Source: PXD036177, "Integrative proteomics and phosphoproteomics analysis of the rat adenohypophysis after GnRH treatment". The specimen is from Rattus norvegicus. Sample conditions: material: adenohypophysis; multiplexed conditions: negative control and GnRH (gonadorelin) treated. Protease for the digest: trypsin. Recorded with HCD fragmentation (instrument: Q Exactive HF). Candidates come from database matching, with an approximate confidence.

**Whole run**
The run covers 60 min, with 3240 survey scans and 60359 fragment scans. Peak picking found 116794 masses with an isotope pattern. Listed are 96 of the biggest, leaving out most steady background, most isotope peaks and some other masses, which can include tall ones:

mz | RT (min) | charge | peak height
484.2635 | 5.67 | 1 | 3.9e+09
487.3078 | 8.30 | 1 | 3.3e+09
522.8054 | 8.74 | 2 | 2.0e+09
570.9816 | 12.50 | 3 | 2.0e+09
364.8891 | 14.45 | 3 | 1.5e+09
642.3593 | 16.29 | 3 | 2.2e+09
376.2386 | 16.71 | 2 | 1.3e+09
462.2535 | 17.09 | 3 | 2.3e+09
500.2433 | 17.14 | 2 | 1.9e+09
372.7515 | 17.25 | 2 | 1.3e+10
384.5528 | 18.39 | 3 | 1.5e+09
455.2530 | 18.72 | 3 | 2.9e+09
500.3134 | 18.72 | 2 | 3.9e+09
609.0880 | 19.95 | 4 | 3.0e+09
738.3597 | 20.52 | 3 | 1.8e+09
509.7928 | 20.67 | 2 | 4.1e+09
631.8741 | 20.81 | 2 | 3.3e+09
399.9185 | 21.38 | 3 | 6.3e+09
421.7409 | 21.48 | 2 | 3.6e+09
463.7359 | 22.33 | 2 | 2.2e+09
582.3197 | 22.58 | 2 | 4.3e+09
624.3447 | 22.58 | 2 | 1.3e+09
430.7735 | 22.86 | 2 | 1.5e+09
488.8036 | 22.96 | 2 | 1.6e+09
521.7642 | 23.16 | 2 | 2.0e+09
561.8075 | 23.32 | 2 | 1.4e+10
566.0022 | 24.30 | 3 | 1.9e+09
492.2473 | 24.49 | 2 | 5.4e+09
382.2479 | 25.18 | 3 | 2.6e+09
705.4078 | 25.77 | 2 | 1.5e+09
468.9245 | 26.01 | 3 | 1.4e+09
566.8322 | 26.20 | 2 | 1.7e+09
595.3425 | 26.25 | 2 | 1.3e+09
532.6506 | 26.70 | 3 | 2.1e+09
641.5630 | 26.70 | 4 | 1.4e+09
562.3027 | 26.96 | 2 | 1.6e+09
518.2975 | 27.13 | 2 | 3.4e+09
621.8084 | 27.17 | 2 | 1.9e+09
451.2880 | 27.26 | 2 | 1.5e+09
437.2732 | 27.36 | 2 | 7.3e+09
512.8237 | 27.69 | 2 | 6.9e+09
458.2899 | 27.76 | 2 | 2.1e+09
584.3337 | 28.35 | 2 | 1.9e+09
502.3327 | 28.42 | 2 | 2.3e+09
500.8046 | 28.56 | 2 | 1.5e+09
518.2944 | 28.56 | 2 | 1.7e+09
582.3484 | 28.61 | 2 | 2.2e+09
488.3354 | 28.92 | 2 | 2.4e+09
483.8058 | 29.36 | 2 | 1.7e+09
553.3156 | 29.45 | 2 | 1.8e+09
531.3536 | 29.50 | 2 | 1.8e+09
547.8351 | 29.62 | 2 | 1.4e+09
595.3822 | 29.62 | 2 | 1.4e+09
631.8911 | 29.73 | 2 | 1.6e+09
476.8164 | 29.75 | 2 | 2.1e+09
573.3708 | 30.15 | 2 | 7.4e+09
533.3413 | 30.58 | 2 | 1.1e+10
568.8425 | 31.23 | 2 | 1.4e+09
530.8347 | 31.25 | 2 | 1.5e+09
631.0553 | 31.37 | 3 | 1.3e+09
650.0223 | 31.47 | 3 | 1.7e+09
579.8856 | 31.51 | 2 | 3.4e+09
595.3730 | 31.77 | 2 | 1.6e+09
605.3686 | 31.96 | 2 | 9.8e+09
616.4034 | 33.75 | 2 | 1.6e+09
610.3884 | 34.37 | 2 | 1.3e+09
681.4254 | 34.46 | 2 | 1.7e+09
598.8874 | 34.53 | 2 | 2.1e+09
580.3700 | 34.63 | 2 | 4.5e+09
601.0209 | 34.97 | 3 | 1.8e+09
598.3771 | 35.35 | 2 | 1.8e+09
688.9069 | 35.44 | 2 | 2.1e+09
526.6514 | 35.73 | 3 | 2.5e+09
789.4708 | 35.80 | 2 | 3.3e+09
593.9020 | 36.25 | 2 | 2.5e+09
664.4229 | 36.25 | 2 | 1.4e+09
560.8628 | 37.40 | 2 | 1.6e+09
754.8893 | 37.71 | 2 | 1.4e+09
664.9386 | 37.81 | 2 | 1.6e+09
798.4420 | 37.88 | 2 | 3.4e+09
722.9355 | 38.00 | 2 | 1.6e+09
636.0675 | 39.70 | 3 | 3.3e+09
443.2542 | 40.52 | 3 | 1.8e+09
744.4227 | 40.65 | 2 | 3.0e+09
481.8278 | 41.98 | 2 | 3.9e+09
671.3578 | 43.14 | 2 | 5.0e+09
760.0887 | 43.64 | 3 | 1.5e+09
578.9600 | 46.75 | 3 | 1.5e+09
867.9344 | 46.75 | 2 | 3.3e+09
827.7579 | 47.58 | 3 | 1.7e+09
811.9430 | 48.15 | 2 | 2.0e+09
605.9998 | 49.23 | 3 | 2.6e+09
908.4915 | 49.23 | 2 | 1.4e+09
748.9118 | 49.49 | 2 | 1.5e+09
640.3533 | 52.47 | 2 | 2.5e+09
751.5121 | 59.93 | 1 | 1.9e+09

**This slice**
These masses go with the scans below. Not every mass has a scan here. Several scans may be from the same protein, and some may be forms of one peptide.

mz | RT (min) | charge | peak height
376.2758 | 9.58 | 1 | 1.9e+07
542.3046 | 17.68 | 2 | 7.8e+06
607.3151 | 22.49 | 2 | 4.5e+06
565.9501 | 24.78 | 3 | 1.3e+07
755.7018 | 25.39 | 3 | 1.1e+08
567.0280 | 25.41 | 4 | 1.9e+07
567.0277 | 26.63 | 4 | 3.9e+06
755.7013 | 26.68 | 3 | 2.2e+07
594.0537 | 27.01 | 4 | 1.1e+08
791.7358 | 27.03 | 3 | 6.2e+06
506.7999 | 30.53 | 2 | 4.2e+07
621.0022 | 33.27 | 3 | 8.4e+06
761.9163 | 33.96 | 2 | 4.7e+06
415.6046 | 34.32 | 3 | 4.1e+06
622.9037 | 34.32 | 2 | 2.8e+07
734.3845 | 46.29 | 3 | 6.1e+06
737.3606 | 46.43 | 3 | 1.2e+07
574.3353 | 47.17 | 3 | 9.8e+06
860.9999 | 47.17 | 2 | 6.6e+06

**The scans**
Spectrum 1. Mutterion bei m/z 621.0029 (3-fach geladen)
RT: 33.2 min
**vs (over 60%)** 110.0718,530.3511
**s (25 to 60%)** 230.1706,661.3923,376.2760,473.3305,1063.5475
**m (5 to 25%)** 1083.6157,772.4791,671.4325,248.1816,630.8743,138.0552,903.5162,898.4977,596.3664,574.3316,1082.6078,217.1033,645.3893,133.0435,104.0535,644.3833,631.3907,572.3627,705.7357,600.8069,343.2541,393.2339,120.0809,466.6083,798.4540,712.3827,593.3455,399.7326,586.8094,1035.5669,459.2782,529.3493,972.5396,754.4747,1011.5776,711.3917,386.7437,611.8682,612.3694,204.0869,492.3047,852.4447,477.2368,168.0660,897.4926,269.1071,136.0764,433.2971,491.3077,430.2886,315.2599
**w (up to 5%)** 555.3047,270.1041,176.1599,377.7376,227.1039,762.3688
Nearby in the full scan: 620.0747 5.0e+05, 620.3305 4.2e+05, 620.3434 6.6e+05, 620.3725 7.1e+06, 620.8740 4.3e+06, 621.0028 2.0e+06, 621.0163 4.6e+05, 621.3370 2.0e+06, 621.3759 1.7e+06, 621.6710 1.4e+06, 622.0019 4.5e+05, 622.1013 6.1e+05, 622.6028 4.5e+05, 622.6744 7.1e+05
Peaks accounted for: 376.2760 [y1 +K[TMT6plex]]; 473.3305 [y2 +P]; 530.3511 [y3 +G]; 661.3923 [y4 +M]; 798.4540 [y5 +H]; 399.7326 [y5^2]; 459.2782 [b2 +[TMT6plex]-TQ]; 572.3627 [b3 +L]; 671.4325 [b4 +V]; 772.4791 [b5 +T]; 903.5162 [b6 +M]; 1063.5475 [b7 +C[Carbamidomethyl]]; 600.8069 [b8^2 +H]; 754.4747 [b5-H2O]; 269.1071 [int. HM]; 104.0535 [immonium M]; 110.0718 [immonium H]; 133.0435 [immonium C(cam)]; 230.1706 [tag ion]
Top hit: [TMT6plex]-TQLVTMC[Carbamidomethyl]HMGPK[TMT6plex] [99%]

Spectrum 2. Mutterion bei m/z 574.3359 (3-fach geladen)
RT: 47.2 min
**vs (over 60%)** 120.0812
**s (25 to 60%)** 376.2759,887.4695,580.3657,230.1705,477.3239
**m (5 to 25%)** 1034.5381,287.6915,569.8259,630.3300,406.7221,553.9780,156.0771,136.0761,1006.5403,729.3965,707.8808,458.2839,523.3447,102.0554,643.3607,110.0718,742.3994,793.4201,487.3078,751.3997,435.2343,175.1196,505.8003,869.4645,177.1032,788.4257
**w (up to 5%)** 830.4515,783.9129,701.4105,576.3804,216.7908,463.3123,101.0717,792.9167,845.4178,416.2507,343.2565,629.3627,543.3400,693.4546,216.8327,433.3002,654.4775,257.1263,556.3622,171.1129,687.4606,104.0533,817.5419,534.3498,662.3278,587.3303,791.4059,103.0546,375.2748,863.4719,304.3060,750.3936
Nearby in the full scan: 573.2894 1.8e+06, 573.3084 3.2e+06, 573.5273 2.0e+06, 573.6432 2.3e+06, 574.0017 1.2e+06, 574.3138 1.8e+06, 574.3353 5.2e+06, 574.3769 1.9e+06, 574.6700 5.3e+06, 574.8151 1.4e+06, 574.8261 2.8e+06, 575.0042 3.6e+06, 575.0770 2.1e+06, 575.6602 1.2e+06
Peaks accounted for: 376.2759 [y1 +K[TMT6plex]]; 477.3239 [y2 +T]; 287.6915 [y3^2 +P]; 687.4606 [y4 +I]; 343.2565 [b1 +[TMT6plex]-L]; 458.2839 [b2 +D]; 630.3300 [b4 +N[Deamidated]G]; 729.3965 [b5 +V]; 830.4515 [b6 +T]; 887.4695 [b7 +G]; 1034.5381 [b8 +F]; 556.3622 [y3-H2O]; 869.4645 [b7-H2O]; 1006.5403 [a8]; 120.0812 [immonium F]; 230.1705 [tag ion]
Top hit: [TMT6plex]-LDN[Deamidated]GVTGFIPTK[TMT6plex] [98%]

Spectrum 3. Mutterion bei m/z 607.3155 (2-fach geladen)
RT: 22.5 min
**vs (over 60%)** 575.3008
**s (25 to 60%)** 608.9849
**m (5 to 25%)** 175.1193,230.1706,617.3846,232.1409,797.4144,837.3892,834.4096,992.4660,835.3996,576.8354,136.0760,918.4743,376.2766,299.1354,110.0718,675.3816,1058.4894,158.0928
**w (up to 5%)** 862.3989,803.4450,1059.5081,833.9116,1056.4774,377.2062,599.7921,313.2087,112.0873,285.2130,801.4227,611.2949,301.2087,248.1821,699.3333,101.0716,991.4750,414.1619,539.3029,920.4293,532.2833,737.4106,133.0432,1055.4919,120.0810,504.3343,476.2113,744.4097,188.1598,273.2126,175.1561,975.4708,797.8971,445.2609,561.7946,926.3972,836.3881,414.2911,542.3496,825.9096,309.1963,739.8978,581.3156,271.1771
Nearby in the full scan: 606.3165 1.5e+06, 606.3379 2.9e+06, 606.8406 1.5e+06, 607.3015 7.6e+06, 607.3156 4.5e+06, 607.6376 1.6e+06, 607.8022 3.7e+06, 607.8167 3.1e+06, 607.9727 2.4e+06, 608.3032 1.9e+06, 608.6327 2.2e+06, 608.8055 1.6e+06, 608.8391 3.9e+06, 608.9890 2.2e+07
Peaks accounted for: 175.1193 [y1 +R]; 301.2087 [b1 +[TMT6plex]-A]; 675.3816 [b5]; 158.0928 [y1-NH3]; 273.2126 [a1]; 112.0873 [immonium R-NH3]; 120.0810 [immonium F]; 133.0432 [immonium C(cam)]; 230.1706 [tag ion]
Top hit: [TMT6plex]-AVSTSFGC[Carbamidomethyl]R [25%]

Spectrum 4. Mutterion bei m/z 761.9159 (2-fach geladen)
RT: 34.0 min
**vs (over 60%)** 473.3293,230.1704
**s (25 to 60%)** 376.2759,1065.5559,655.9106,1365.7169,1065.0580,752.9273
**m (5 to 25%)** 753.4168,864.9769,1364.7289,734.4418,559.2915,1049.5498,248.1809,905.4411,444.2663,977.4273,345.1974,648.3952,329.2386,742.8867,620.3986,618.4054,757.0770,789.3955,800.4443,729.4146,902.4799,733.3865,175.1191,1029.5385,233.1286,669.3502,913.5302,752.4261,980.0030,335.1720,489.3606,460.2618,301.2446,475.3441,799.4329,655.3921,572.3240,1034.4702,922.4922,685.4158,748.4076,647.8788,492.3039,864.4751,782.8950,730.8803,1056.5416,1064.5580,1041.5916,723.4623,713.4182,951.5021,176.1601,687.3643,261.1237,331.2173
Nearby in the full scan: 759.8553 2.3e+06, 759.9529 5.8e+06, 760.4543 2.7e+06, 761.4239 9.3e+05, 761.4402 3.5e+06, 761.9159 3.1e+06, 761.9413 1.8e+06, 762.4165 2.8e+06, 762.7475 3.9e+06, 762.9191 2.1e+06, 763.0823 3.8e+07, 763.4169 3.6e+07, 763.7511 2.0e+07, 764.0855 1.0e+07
Peaks accounted for: 376.2759 [y1 +K[TMT6plex]]; 489.3606 [y2 +L]; 618.4054 [y3 +E]; 864.4751 [y5 +MD]; 951.5021 [y6 +S]; 345.1974 [b1 +[TMT6plex]-D]; 444.2663 [b2 +V]; 572.3240 [b3 +Q]; 1034.4702 [b7]; 230.1704 [tag ion]
Top hit: [TMT6plex]-DVQSMDELK[TMT6plex] [99%]

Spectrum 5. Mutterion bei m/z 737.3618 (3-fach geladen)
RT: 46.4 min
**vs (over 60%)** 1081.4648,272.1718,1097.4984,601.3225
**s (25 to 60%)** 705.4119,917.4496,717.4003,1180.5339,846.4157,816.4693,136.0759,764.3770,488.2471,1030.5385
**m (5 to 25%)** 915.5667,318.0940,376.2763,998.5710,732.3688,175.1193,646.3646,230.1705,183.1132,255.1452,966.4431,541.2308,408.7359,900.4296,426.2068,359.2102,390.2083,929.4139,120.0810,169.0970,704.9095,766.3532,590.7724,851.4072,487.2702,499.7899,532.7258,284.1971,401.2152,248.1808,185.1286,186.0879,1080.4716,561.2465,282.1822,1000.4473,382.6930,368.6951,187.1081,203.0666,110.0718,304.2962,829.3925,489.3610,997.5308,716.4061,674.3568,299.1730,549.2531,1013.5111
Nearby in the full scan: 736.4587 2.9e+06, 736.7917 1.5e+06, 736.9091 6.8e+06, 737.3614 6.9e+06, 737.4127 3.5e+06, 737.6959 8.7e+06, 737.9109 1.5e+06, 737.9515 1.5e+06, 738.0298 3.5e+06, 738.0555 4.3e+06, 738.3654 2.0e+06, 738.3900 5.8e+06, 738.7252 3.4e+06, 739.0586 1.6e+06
Peaks accounted for: 175.1193 [y1 +R]; 272.1718 [y2 +P]; 401.2152 [y3 +E]; 488.2471 [y4 +S]; 732.3688 [y6 +MI]; 846.4157 [y7 +N]; 917.4496 [y8 +A]; 1030.5385 [y9 +L]; 359.2102 [b1 +[TMT6plex]-E]; 487.2702 [b2 +Q]; 601.3225 [b3 +N]; 764.3770 [b4 +Y]; 851.4072 [b5 +S]; 966.4431 [b6 +D]; 1081.4648 [b7 +D]; 1180.5339 [b8 +V]; 255.1452 [y2-NH3]; 829.3925 [y7-NH3]; 900.4296 [y8-NH3]; 1013.5111 [y9-NH3]; 185.1286 [int. LA]; 186.0879 [int. AN]; 203.0666 [int. SD]; 284.1971 [int. VLA]; 299.1730 [int. LAN]; 318.0940 [int. SDD]; 136.0759 [immonium Y]; 230.1705 [tag ion]
Top hit: [TMT6plex]-EQNYSDDVLANMISEPR [99%]

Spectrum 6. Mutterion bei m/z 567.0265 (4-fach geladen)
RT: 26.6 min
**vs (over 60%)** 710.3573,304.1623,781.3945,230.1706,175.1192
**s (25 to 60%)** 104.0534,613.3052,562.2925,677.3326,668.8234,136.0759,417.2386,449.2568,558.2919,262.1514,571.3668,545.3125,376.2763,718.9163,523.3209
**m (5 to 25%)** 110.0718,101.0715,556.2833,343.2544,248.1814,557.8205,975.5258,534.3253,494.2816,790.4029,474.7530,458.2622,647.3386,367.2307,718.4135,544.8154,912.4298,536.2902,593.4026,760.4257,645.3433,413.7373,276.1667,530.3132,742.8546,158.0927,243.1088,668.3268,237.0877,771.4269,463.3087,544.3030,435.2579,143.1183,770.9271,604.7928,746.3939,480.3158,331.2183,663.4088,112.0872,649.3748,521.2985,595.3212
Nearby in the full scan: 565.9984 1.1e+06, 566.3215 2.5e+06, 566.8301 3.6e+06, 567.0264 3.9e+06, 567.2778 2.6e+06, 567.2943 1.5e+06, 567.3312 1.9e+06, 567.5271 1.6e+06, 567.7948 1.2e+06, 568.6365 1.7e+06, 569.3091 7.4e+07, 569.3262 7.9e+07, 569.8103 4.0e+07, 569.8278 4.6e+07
Peaks accounted for: 175.1192 [y1 +R]; 304.1623 [y2 +E]; 417.2386 [y5^2 +GK[TMT6plex]D]; 474.7530 [y6^2 +N[Deamidated]]; 556.2833 [y7^2 +Y]; 613.3052 [y8^2 +N]; 677.3326 [y9^2 +Q]; 742.8546 [y10^2 +M]; 331.2183 [b1 +[TMT6plex]-T]; 494.2816 [b2 +Y]; 710.3573 [b4 +TD]; 781.3945 [b5 +A]; 912.4298 [b6 +M]; 158.0927 [y1-NH3]; 604.7928 [y8-NH3^2]; 668.3268 [y9-H2O^2]; 668.8234 [y9-NH3^2]; 243.1088 [int. QN]; 530.3132 [int. N[Deamidated]GK[TMT6plex]]; 645.3433 [int. N[Deamidated]GK[TMT6plex]D]; 101.0715 [immonium Q]; 104.0534 [immonium M]; 112.0872 [immonium R-NH3]; 136.0759 [immonium Y]; 230.1706 [tag ion]
Top hit: [TMT6plex]-TYTDAMQNYN[Deamidated]GK[TMT6plex]DER [98%]

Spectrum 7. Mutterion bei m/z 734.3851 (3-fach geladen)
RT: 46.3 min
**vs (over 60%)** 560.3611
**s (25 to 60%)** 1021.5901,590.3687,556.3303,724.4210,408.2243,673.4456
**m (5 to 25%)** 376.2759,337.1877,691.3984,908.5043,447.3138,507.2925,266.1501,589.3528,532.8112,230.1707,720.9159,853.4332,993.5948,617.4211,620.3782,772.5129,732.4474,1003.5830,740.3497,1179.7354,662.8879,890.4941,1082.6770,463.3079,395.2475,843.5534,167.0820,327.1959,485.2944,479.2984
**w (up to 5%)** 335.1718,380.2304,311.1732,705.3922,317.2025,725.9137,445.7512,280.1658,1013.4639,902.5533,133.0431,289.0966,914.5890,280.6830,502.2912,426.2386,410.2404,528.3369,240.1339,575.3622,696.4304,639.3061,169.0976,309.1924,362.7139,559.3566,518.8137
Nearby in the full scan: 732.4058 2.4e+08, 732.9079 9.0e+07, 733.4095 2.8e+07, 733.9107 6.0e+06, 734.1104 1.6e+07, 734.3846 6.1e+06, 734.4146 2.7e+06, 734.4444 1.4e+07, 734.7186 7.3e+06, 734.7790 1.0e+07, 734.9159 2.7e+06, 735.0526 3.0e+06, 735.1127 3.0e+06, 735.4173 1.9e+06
Peaks accounted for: 376.2759 [y1 +K[TMT6plex]]; 447.3138 [y2 +A]; 617.4211 [y4 +GL]; 732.4474 [y5 +D]; 902.5533 [y7 +GL]; 639.3061 [b3 +[TMT6plex]-DMY]; 740.3497 [b4 +T]; 853.4332 [b5 +I]; 1013.4639 [b6 +C[Carbamidomethyl]]; 317.2025 [a1]; 133.0431 [immonium C(cam)]; 230.1707 [tag ion]
Top hit: [TMT6plex]-DMYTIC[Carbamidomethyl]QSAGLDGLAK[TMT6plex] [90%]
Probable co-eluting peptide: [TMT6plex]-SPAAPAPSLPPAAAVLPSK[TMT6plex]/3 at m/z 734.11, with 463.3079 [y2]; 485.2944 [b3]; 556.3303 [b4]; 560.3611 [y3]; 673.4456 [y4]; 724.4210 [b6]; 772.5129 [y5]; 843.5534 [y6]; 908.5043 [b8]; 914.5890 [y7]; 1021.5901 [b9]; 1082.6770 [y9]; 1179.7354 [y10]

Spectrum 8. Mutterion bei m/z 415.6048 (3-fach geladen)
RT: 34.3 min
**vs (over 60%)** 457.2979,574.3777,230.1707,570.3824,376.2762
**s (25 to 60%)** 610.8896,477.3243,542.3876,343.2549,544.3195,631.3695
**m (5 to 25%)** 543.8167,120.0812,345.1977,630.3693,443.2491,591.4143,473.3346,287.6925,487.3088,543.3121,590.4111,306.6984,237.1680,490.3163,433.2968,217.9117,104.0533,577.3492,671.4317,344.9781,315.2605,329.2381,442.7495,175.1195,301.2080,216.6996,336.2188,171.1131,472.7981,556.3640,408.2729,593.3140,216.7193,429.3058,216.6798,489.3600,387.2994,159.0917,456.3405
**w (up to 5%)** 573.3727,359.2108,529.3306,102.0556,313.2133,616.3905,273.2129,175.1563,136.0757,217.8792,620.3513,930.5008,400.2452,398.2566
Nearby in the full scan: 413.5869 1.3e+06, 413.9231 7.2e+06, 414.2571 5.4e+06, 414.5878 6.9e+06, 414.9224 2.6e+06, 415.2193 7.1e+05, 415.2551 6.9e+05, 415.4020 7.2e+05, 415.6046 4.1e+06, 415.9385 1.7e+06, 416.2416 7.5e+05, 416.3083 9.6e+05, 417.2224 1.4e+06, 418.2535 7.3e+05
Peaks accounted for: 376.2762 [y1 +K[TMT6plex]]; 477.3243 [y2 +T]; 574.3777 [y3 +P]; 287.6925 [y3^2]; 343.2549 [b1 +[TMT6plex]-L]; 457.2979 [b2 +N]; 570.3824 [b3 +I]; 671.4317 [b4 +T]; 556.3640 [y3-H2O]; 315.2605 [a1]; 429.3058 [a2]; 542.3876 [a3]; 230.1707 [tag ion]
Top hit: [TMT6plex]-LNITPTK[TMT6plex] [99%]

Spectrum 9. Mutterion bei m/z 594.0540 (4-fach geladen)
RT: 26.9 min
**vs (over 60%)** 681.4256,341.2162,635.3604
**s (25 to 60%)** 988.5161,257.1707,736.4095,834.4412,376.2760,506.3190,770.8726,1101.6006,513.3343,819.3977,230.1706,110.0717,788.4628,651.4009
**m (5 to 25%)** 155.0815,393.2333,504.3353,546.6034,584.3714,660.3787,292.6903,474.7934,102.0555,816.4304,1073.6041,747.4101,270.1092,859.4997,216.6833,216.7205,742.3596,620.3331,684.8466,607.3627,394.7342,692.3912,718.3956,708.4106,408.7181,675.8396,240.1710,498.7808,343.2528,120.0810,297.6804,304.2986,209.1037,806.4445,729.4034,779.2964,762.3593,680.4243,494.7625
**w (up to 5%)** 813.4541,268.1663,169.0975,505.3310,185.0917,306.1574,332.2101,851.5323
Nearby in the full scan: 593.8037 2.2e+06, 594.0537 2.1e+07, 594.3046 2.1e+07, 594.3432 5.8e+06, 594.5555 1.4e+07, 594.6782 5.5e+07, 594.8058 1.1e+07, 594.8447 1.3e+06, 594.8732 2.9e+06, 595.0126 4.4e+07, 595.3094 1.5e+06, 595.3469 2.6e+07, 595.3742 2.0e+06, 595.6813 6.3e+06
Peaks accounted for: 376.2760 [y1 +K[TMT6plex]]; 504.3353 [y2 +Q]; 651.4009 [y3 +F]; 788.4628 [y4 +H]; 394.7342 [y4^2]; 859.4997 [y5 +A]; 498.7808 [y6^2 +H]; 684.8466 [y9^2 +ENE]; 742.3596 [y10^2 +D]; 770.8726 [y11^2 +G]; 819.3977 [y12^2 +P]; 546.6034 [y12^3]; 393.2333 [b1 +[TMT6plex]-Y]; 506.3190 [b2 +L]; 635.3604 [b3 +E]; 736.4095 [b4 +T]; 675.8396 [y9-H2O^2]; 762.3593 [y11-NH3^2]; 718.3956 [b4-H2O]; 607.3627 [a3]; 708.4106 [a4]; 155.0815 [int. PG]; 209.1037 [int. HA]; 270.1092 [int. PGD]; 102.0555 [immonium E]; 110.0717 [immonium H]; 120.0810 [immonium F]; 230.1706 [tag ion]
Top hit: [TMT6plex]-YLETPGDENEHAHFQK[TMT6plex] [99%]
Probable co-eluting peptide: [TMT6plex]-ISTESSPGLPAHK[TMT6plex]/3 at m/z 594.68, with 513.3343 [y2]; 584.3714 [y3]; 660.3787 [b4]; 681.4256 [y4]; 747.4101 [b5]; 834.4412 [b6]; 851.5323 [y6]; 988.5161 [b8]; 1101.6006 [b9]

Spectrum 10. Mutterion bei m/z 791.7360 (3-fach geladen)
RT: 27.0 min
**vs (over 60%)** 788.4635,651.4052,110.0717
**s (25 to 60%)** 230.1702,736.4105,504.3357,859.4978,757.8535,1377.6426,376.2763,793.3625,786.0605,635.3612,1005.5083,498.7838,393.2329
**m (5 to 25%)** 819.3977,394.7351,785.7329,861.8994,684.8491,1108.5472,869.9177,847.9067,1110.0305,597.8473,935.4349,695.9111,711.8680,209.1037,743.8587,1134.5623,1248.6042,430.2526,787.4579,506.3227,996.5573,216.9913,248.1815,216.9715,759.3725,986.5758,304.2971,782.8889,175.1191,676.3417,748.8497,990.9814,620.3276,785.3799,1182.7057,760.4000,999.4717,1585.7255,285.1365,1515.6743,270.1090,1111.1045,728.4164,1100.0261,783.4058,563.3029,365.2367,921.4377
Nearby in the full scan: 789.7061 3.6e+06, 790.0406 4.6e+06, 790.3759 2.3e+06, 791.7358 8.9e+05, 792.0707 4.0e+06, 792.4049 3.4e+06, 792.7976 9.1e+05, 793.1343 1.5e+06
Same neutral mass as scan 9, at another charge and at about the same time. Recurring here: scan 9's y2, y3, y4, y4^2, y5, y6^2, y9^2 and y12^2.
Peaks accounted for: 376.2763 [y1 +K[TMT6plex]]; 504.3357 [y2 +Q]; 651.4052 [y3 +F]; 788.4635 [y4 +H]; 394.7351 [y4^2]; 859.4978 [y5 +A]; 430.2526 [y5^2]; 996.5573 [y6 +H]; 498.7838 [y6^2]; 563.3029 [y7^2 +E]; 620.3276 [y8^2 +N]; 684.8491 [y9^2 +E]; 819.3977 [y12^2 +PGD]; 869.9177 [y13^2 +T]; 990.9814 [y15^2 +LE]; 393.2329 [b1 +[TMT6plex]-Y]; 506.3227 [b2 +L]; 635.3612 [b3 +E]; 736.4105 [b4 +T]; 1005.5083 [b7 +PGD]; 1134.5623 [b8 +E]; 1248.6042 [b9 +N]; 1377.6426 [b10 +E]; 757.8535 [b11^2 +H]; 1585.7255 [b12 +A]; 793.3625 [b12^2]; 861.8994 [b13^2 +H]; 935.4349 [b14^2 +F]; 999.4717 [b15^2 +Q]; 676.3417 [y9-NH3^2]; 748.8497 [b11-H2O^2]; 365.2367 [a1]; 785.7329 [p-H2O^3]; 786.0605 [p-NH3^3]; 209.1037 [int. HA]; 270.1090 [int. PGD]; 285.1365 [int. HF]; 110.0717 [immonium H]; 230.1702 [tag ion]
Top hit: [TMT6plex]-YLETPGDENEHAHFQK[TMT6plex] [99%]

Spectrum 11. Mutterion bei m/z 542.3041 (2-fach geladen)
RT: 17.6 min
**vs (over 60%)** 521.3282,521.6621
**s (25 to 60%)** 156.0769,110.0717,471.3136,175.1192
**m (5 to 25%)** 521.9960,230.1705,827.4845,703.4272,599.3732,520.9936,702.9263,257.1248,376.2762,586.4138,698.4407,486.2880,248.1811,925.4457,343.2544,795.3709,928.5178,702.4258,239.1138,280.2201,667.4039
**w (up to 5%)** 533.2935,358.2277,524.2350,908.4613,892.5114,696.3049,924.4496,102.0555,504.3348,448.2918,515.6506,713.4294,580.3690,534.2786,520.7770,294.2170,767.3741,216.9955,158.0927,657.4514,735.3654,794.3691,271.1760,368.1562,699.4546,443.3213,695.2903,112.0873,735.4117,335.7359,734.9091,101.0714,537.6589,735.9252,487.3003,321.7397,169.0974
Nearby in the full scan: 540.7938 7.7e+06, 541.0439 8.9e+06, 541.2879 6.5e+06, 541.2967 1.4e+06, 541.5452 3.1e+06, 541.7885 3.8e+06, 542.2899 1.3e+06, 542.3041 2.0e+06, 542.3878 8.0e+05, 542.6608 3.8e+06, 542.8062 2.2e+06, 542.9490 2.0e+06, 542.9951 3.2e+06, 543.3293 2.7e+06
Peaks accounted for: 156.0769 [y1 +H]; 257.1248 [y2 +T]; 358.2277 [b1 +[TMT6plex]-Q]; 486.2880 [b2 +Q]; 599.3732 [b3 +L]; 698.4407 [b4 +V]; 827.4845 [b5 +E]; 239.1138 [y2-H2O]; 368.1562 [y3-H2O]; 533.2935 [p-H2O^2]; 101.0714 [immonium Q]; 102.0555 [immonium E]; 110.0717 [immonium H]; 230.1705 [tag ion]
Top hit: [TMT6plex]-QQLVETH [99%]

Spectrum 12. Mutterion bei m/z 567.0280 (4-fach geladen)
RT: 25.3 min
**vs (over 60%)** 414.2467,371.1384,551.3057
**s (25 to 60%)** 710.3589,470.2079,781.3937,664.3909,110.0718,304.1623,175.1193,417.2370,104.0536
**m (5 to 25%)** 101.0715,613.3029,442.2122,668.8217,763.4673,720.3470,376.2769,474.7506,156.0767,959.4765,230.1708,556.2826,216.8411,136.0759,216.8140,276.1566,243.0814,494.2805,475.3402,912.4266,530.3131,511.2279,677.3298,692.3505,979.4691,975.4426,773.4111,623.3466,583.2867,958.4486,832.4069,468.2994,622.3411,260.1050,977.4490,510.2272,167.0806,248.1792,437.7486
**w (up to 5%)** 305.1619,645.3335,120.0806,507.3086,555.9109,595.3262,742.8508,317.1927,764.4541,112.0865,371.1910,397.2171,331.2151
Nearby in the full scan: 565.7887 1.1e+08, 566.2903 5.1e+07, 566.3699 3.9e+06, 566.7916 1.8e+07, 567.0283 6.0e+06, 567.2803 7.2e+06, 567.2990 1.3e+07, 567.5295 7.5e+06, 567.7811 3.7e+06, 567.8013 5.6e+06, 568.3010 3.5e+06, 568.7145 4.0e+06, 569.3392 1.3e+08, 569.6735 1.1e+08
Same precursor as scan 6. Recurring here: scan 6's y1, y2, y5^2, y6^2, y7^2, y8^2, y9^2 and y10^2.
Peaks accounted for: 175.1193 [y1 +R]; 304.1623 [y2 +E]; 417.2370 [y5^2 +GK[TMT6plex]D]; 474.7506 [y6^2 +N[Deamidated]]; 556.2826 [y7^2 +Y]; 371.1910 [y7^3]; 613.3029 [y8^2 +N]; 677.3298 [y9^2 +Q]; 742.8508 [y10^2 +M]; 331.2151 [b1 +[TMT6plex]-T]; 494.2805 [b2 +Y]; 595.3262 [b3 +T]; 710.3589 [b4 +D]; 781.3937 [b5 +A]; 912.4266 [b6 +M]; 668.8217 [y9-NH3^2]; 692.3505 [b4-H2O]; 530.3131 [int. N[Deamidated]GK[TMT6plex]]; 101.0715 [immonium Q]; 104.0536 [immonium M]; 112.0865 [immonium R-NH3]; 136.0759 [immonium Y]; 230.1708 [tag ion]
Top hit: [TMT6plex]-TYTDAMQNYN[Deamidated]GK[TMT6plex]DER [98%]

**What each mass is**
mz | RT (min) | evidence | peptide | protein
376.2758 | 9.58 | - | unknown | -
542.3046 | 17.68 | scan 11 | [TMT6plex]-QQLVETH | App (or a close relative)
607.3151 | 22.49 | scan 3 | [TMT6plex]-AVSTSFGC[Carbamidomethyl]R (only a guess) | Dip2c, if the peptide is right
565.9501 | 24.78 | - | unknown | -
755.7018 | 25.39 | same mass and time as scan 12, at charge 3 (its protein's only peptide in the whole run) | [TMT6plex]-TYTDAMQNYN[Deamidated]GK[TMT6plex]DER | Tspan7 (rests on one peptide)
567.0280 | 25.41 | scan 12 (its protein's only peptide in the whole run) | [TMT6plex]-TYTDAMQNYN[Deamidated]GK[TMT6plex]DER | Tspan7 (rests on one peptide)
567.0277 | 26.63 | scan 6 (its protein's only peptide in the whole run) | [TMT6plex]-TYTDAMQNYN[Deamidated]GK[TMT6plex]DER | Tspan7 (rests on one peptide)
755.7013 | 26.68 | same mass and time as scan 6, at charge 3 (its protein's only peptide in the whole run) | [TMT6plex]-TYTDAMQNYN[Deamidated]GK[TMT6plex]DER | Tspan7 (rests on one peptide)
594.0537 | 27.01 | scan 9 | [TMT6plex]-YLETPGDENEHAHFQK[TMT6plex] | App
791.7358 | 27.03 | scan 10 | [TMT6plex]-YLETPGDENEHAHFQK[TMT6plex] | App
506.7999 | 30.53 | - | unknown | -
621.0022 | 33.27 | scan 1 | [TMT6plex]-TQLVTMC[Carbamidomethyl]HMGPK[TMT6plex] | Supt6h
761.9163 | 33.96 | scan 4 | [TMT6plex]-DVQSMDELK[TMT6plex] | Supt6h
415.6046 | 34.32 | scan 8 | [TMT6plex]-LNITPTK[TMT6plex] | Supt6h
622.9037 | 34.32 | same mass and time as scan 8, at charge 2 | [TMT6plex]-LNITPTK[TMT6plex] | Supt6h
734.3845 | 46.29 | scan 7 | [TMT6plex]-DMYTIC[Carbamidomethyl]QSAGLDGLAK[TMT6plex] | Supt6h
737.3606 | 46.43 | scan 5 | [TMT6plex]-EQNYSDDVLANMISEPR | App
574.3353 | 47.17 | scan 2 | [TMT6plex]-LDN[Deamidated]GVTGFIPTK[TMT6plex] | Supt6h
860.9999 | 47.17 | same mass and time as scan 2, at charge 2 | [TMT6plex]-LDN[Deamidated]GVTGFIPTK[TMT6plex] | Supt6h

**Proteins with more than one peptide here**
- Scans 1, 2, 4, 7 and 8: 5 peptides of SPT6 homolog, histone chaperone and transcription elongation factor (Supt6h, F1LR36). These scans cover residues 453-461, 522-537, 616-622, 1015-1026 and 1232-1243 of its 1726 residues.
- Scans 5, 9, 10 and 11: 3 peptides of Amyloid-beta precursor protein (App, P08592). These scans cover residues 378-393, 451-457 and 569-585 of its 770 residues. 1 of the peptides could also come from a close relative.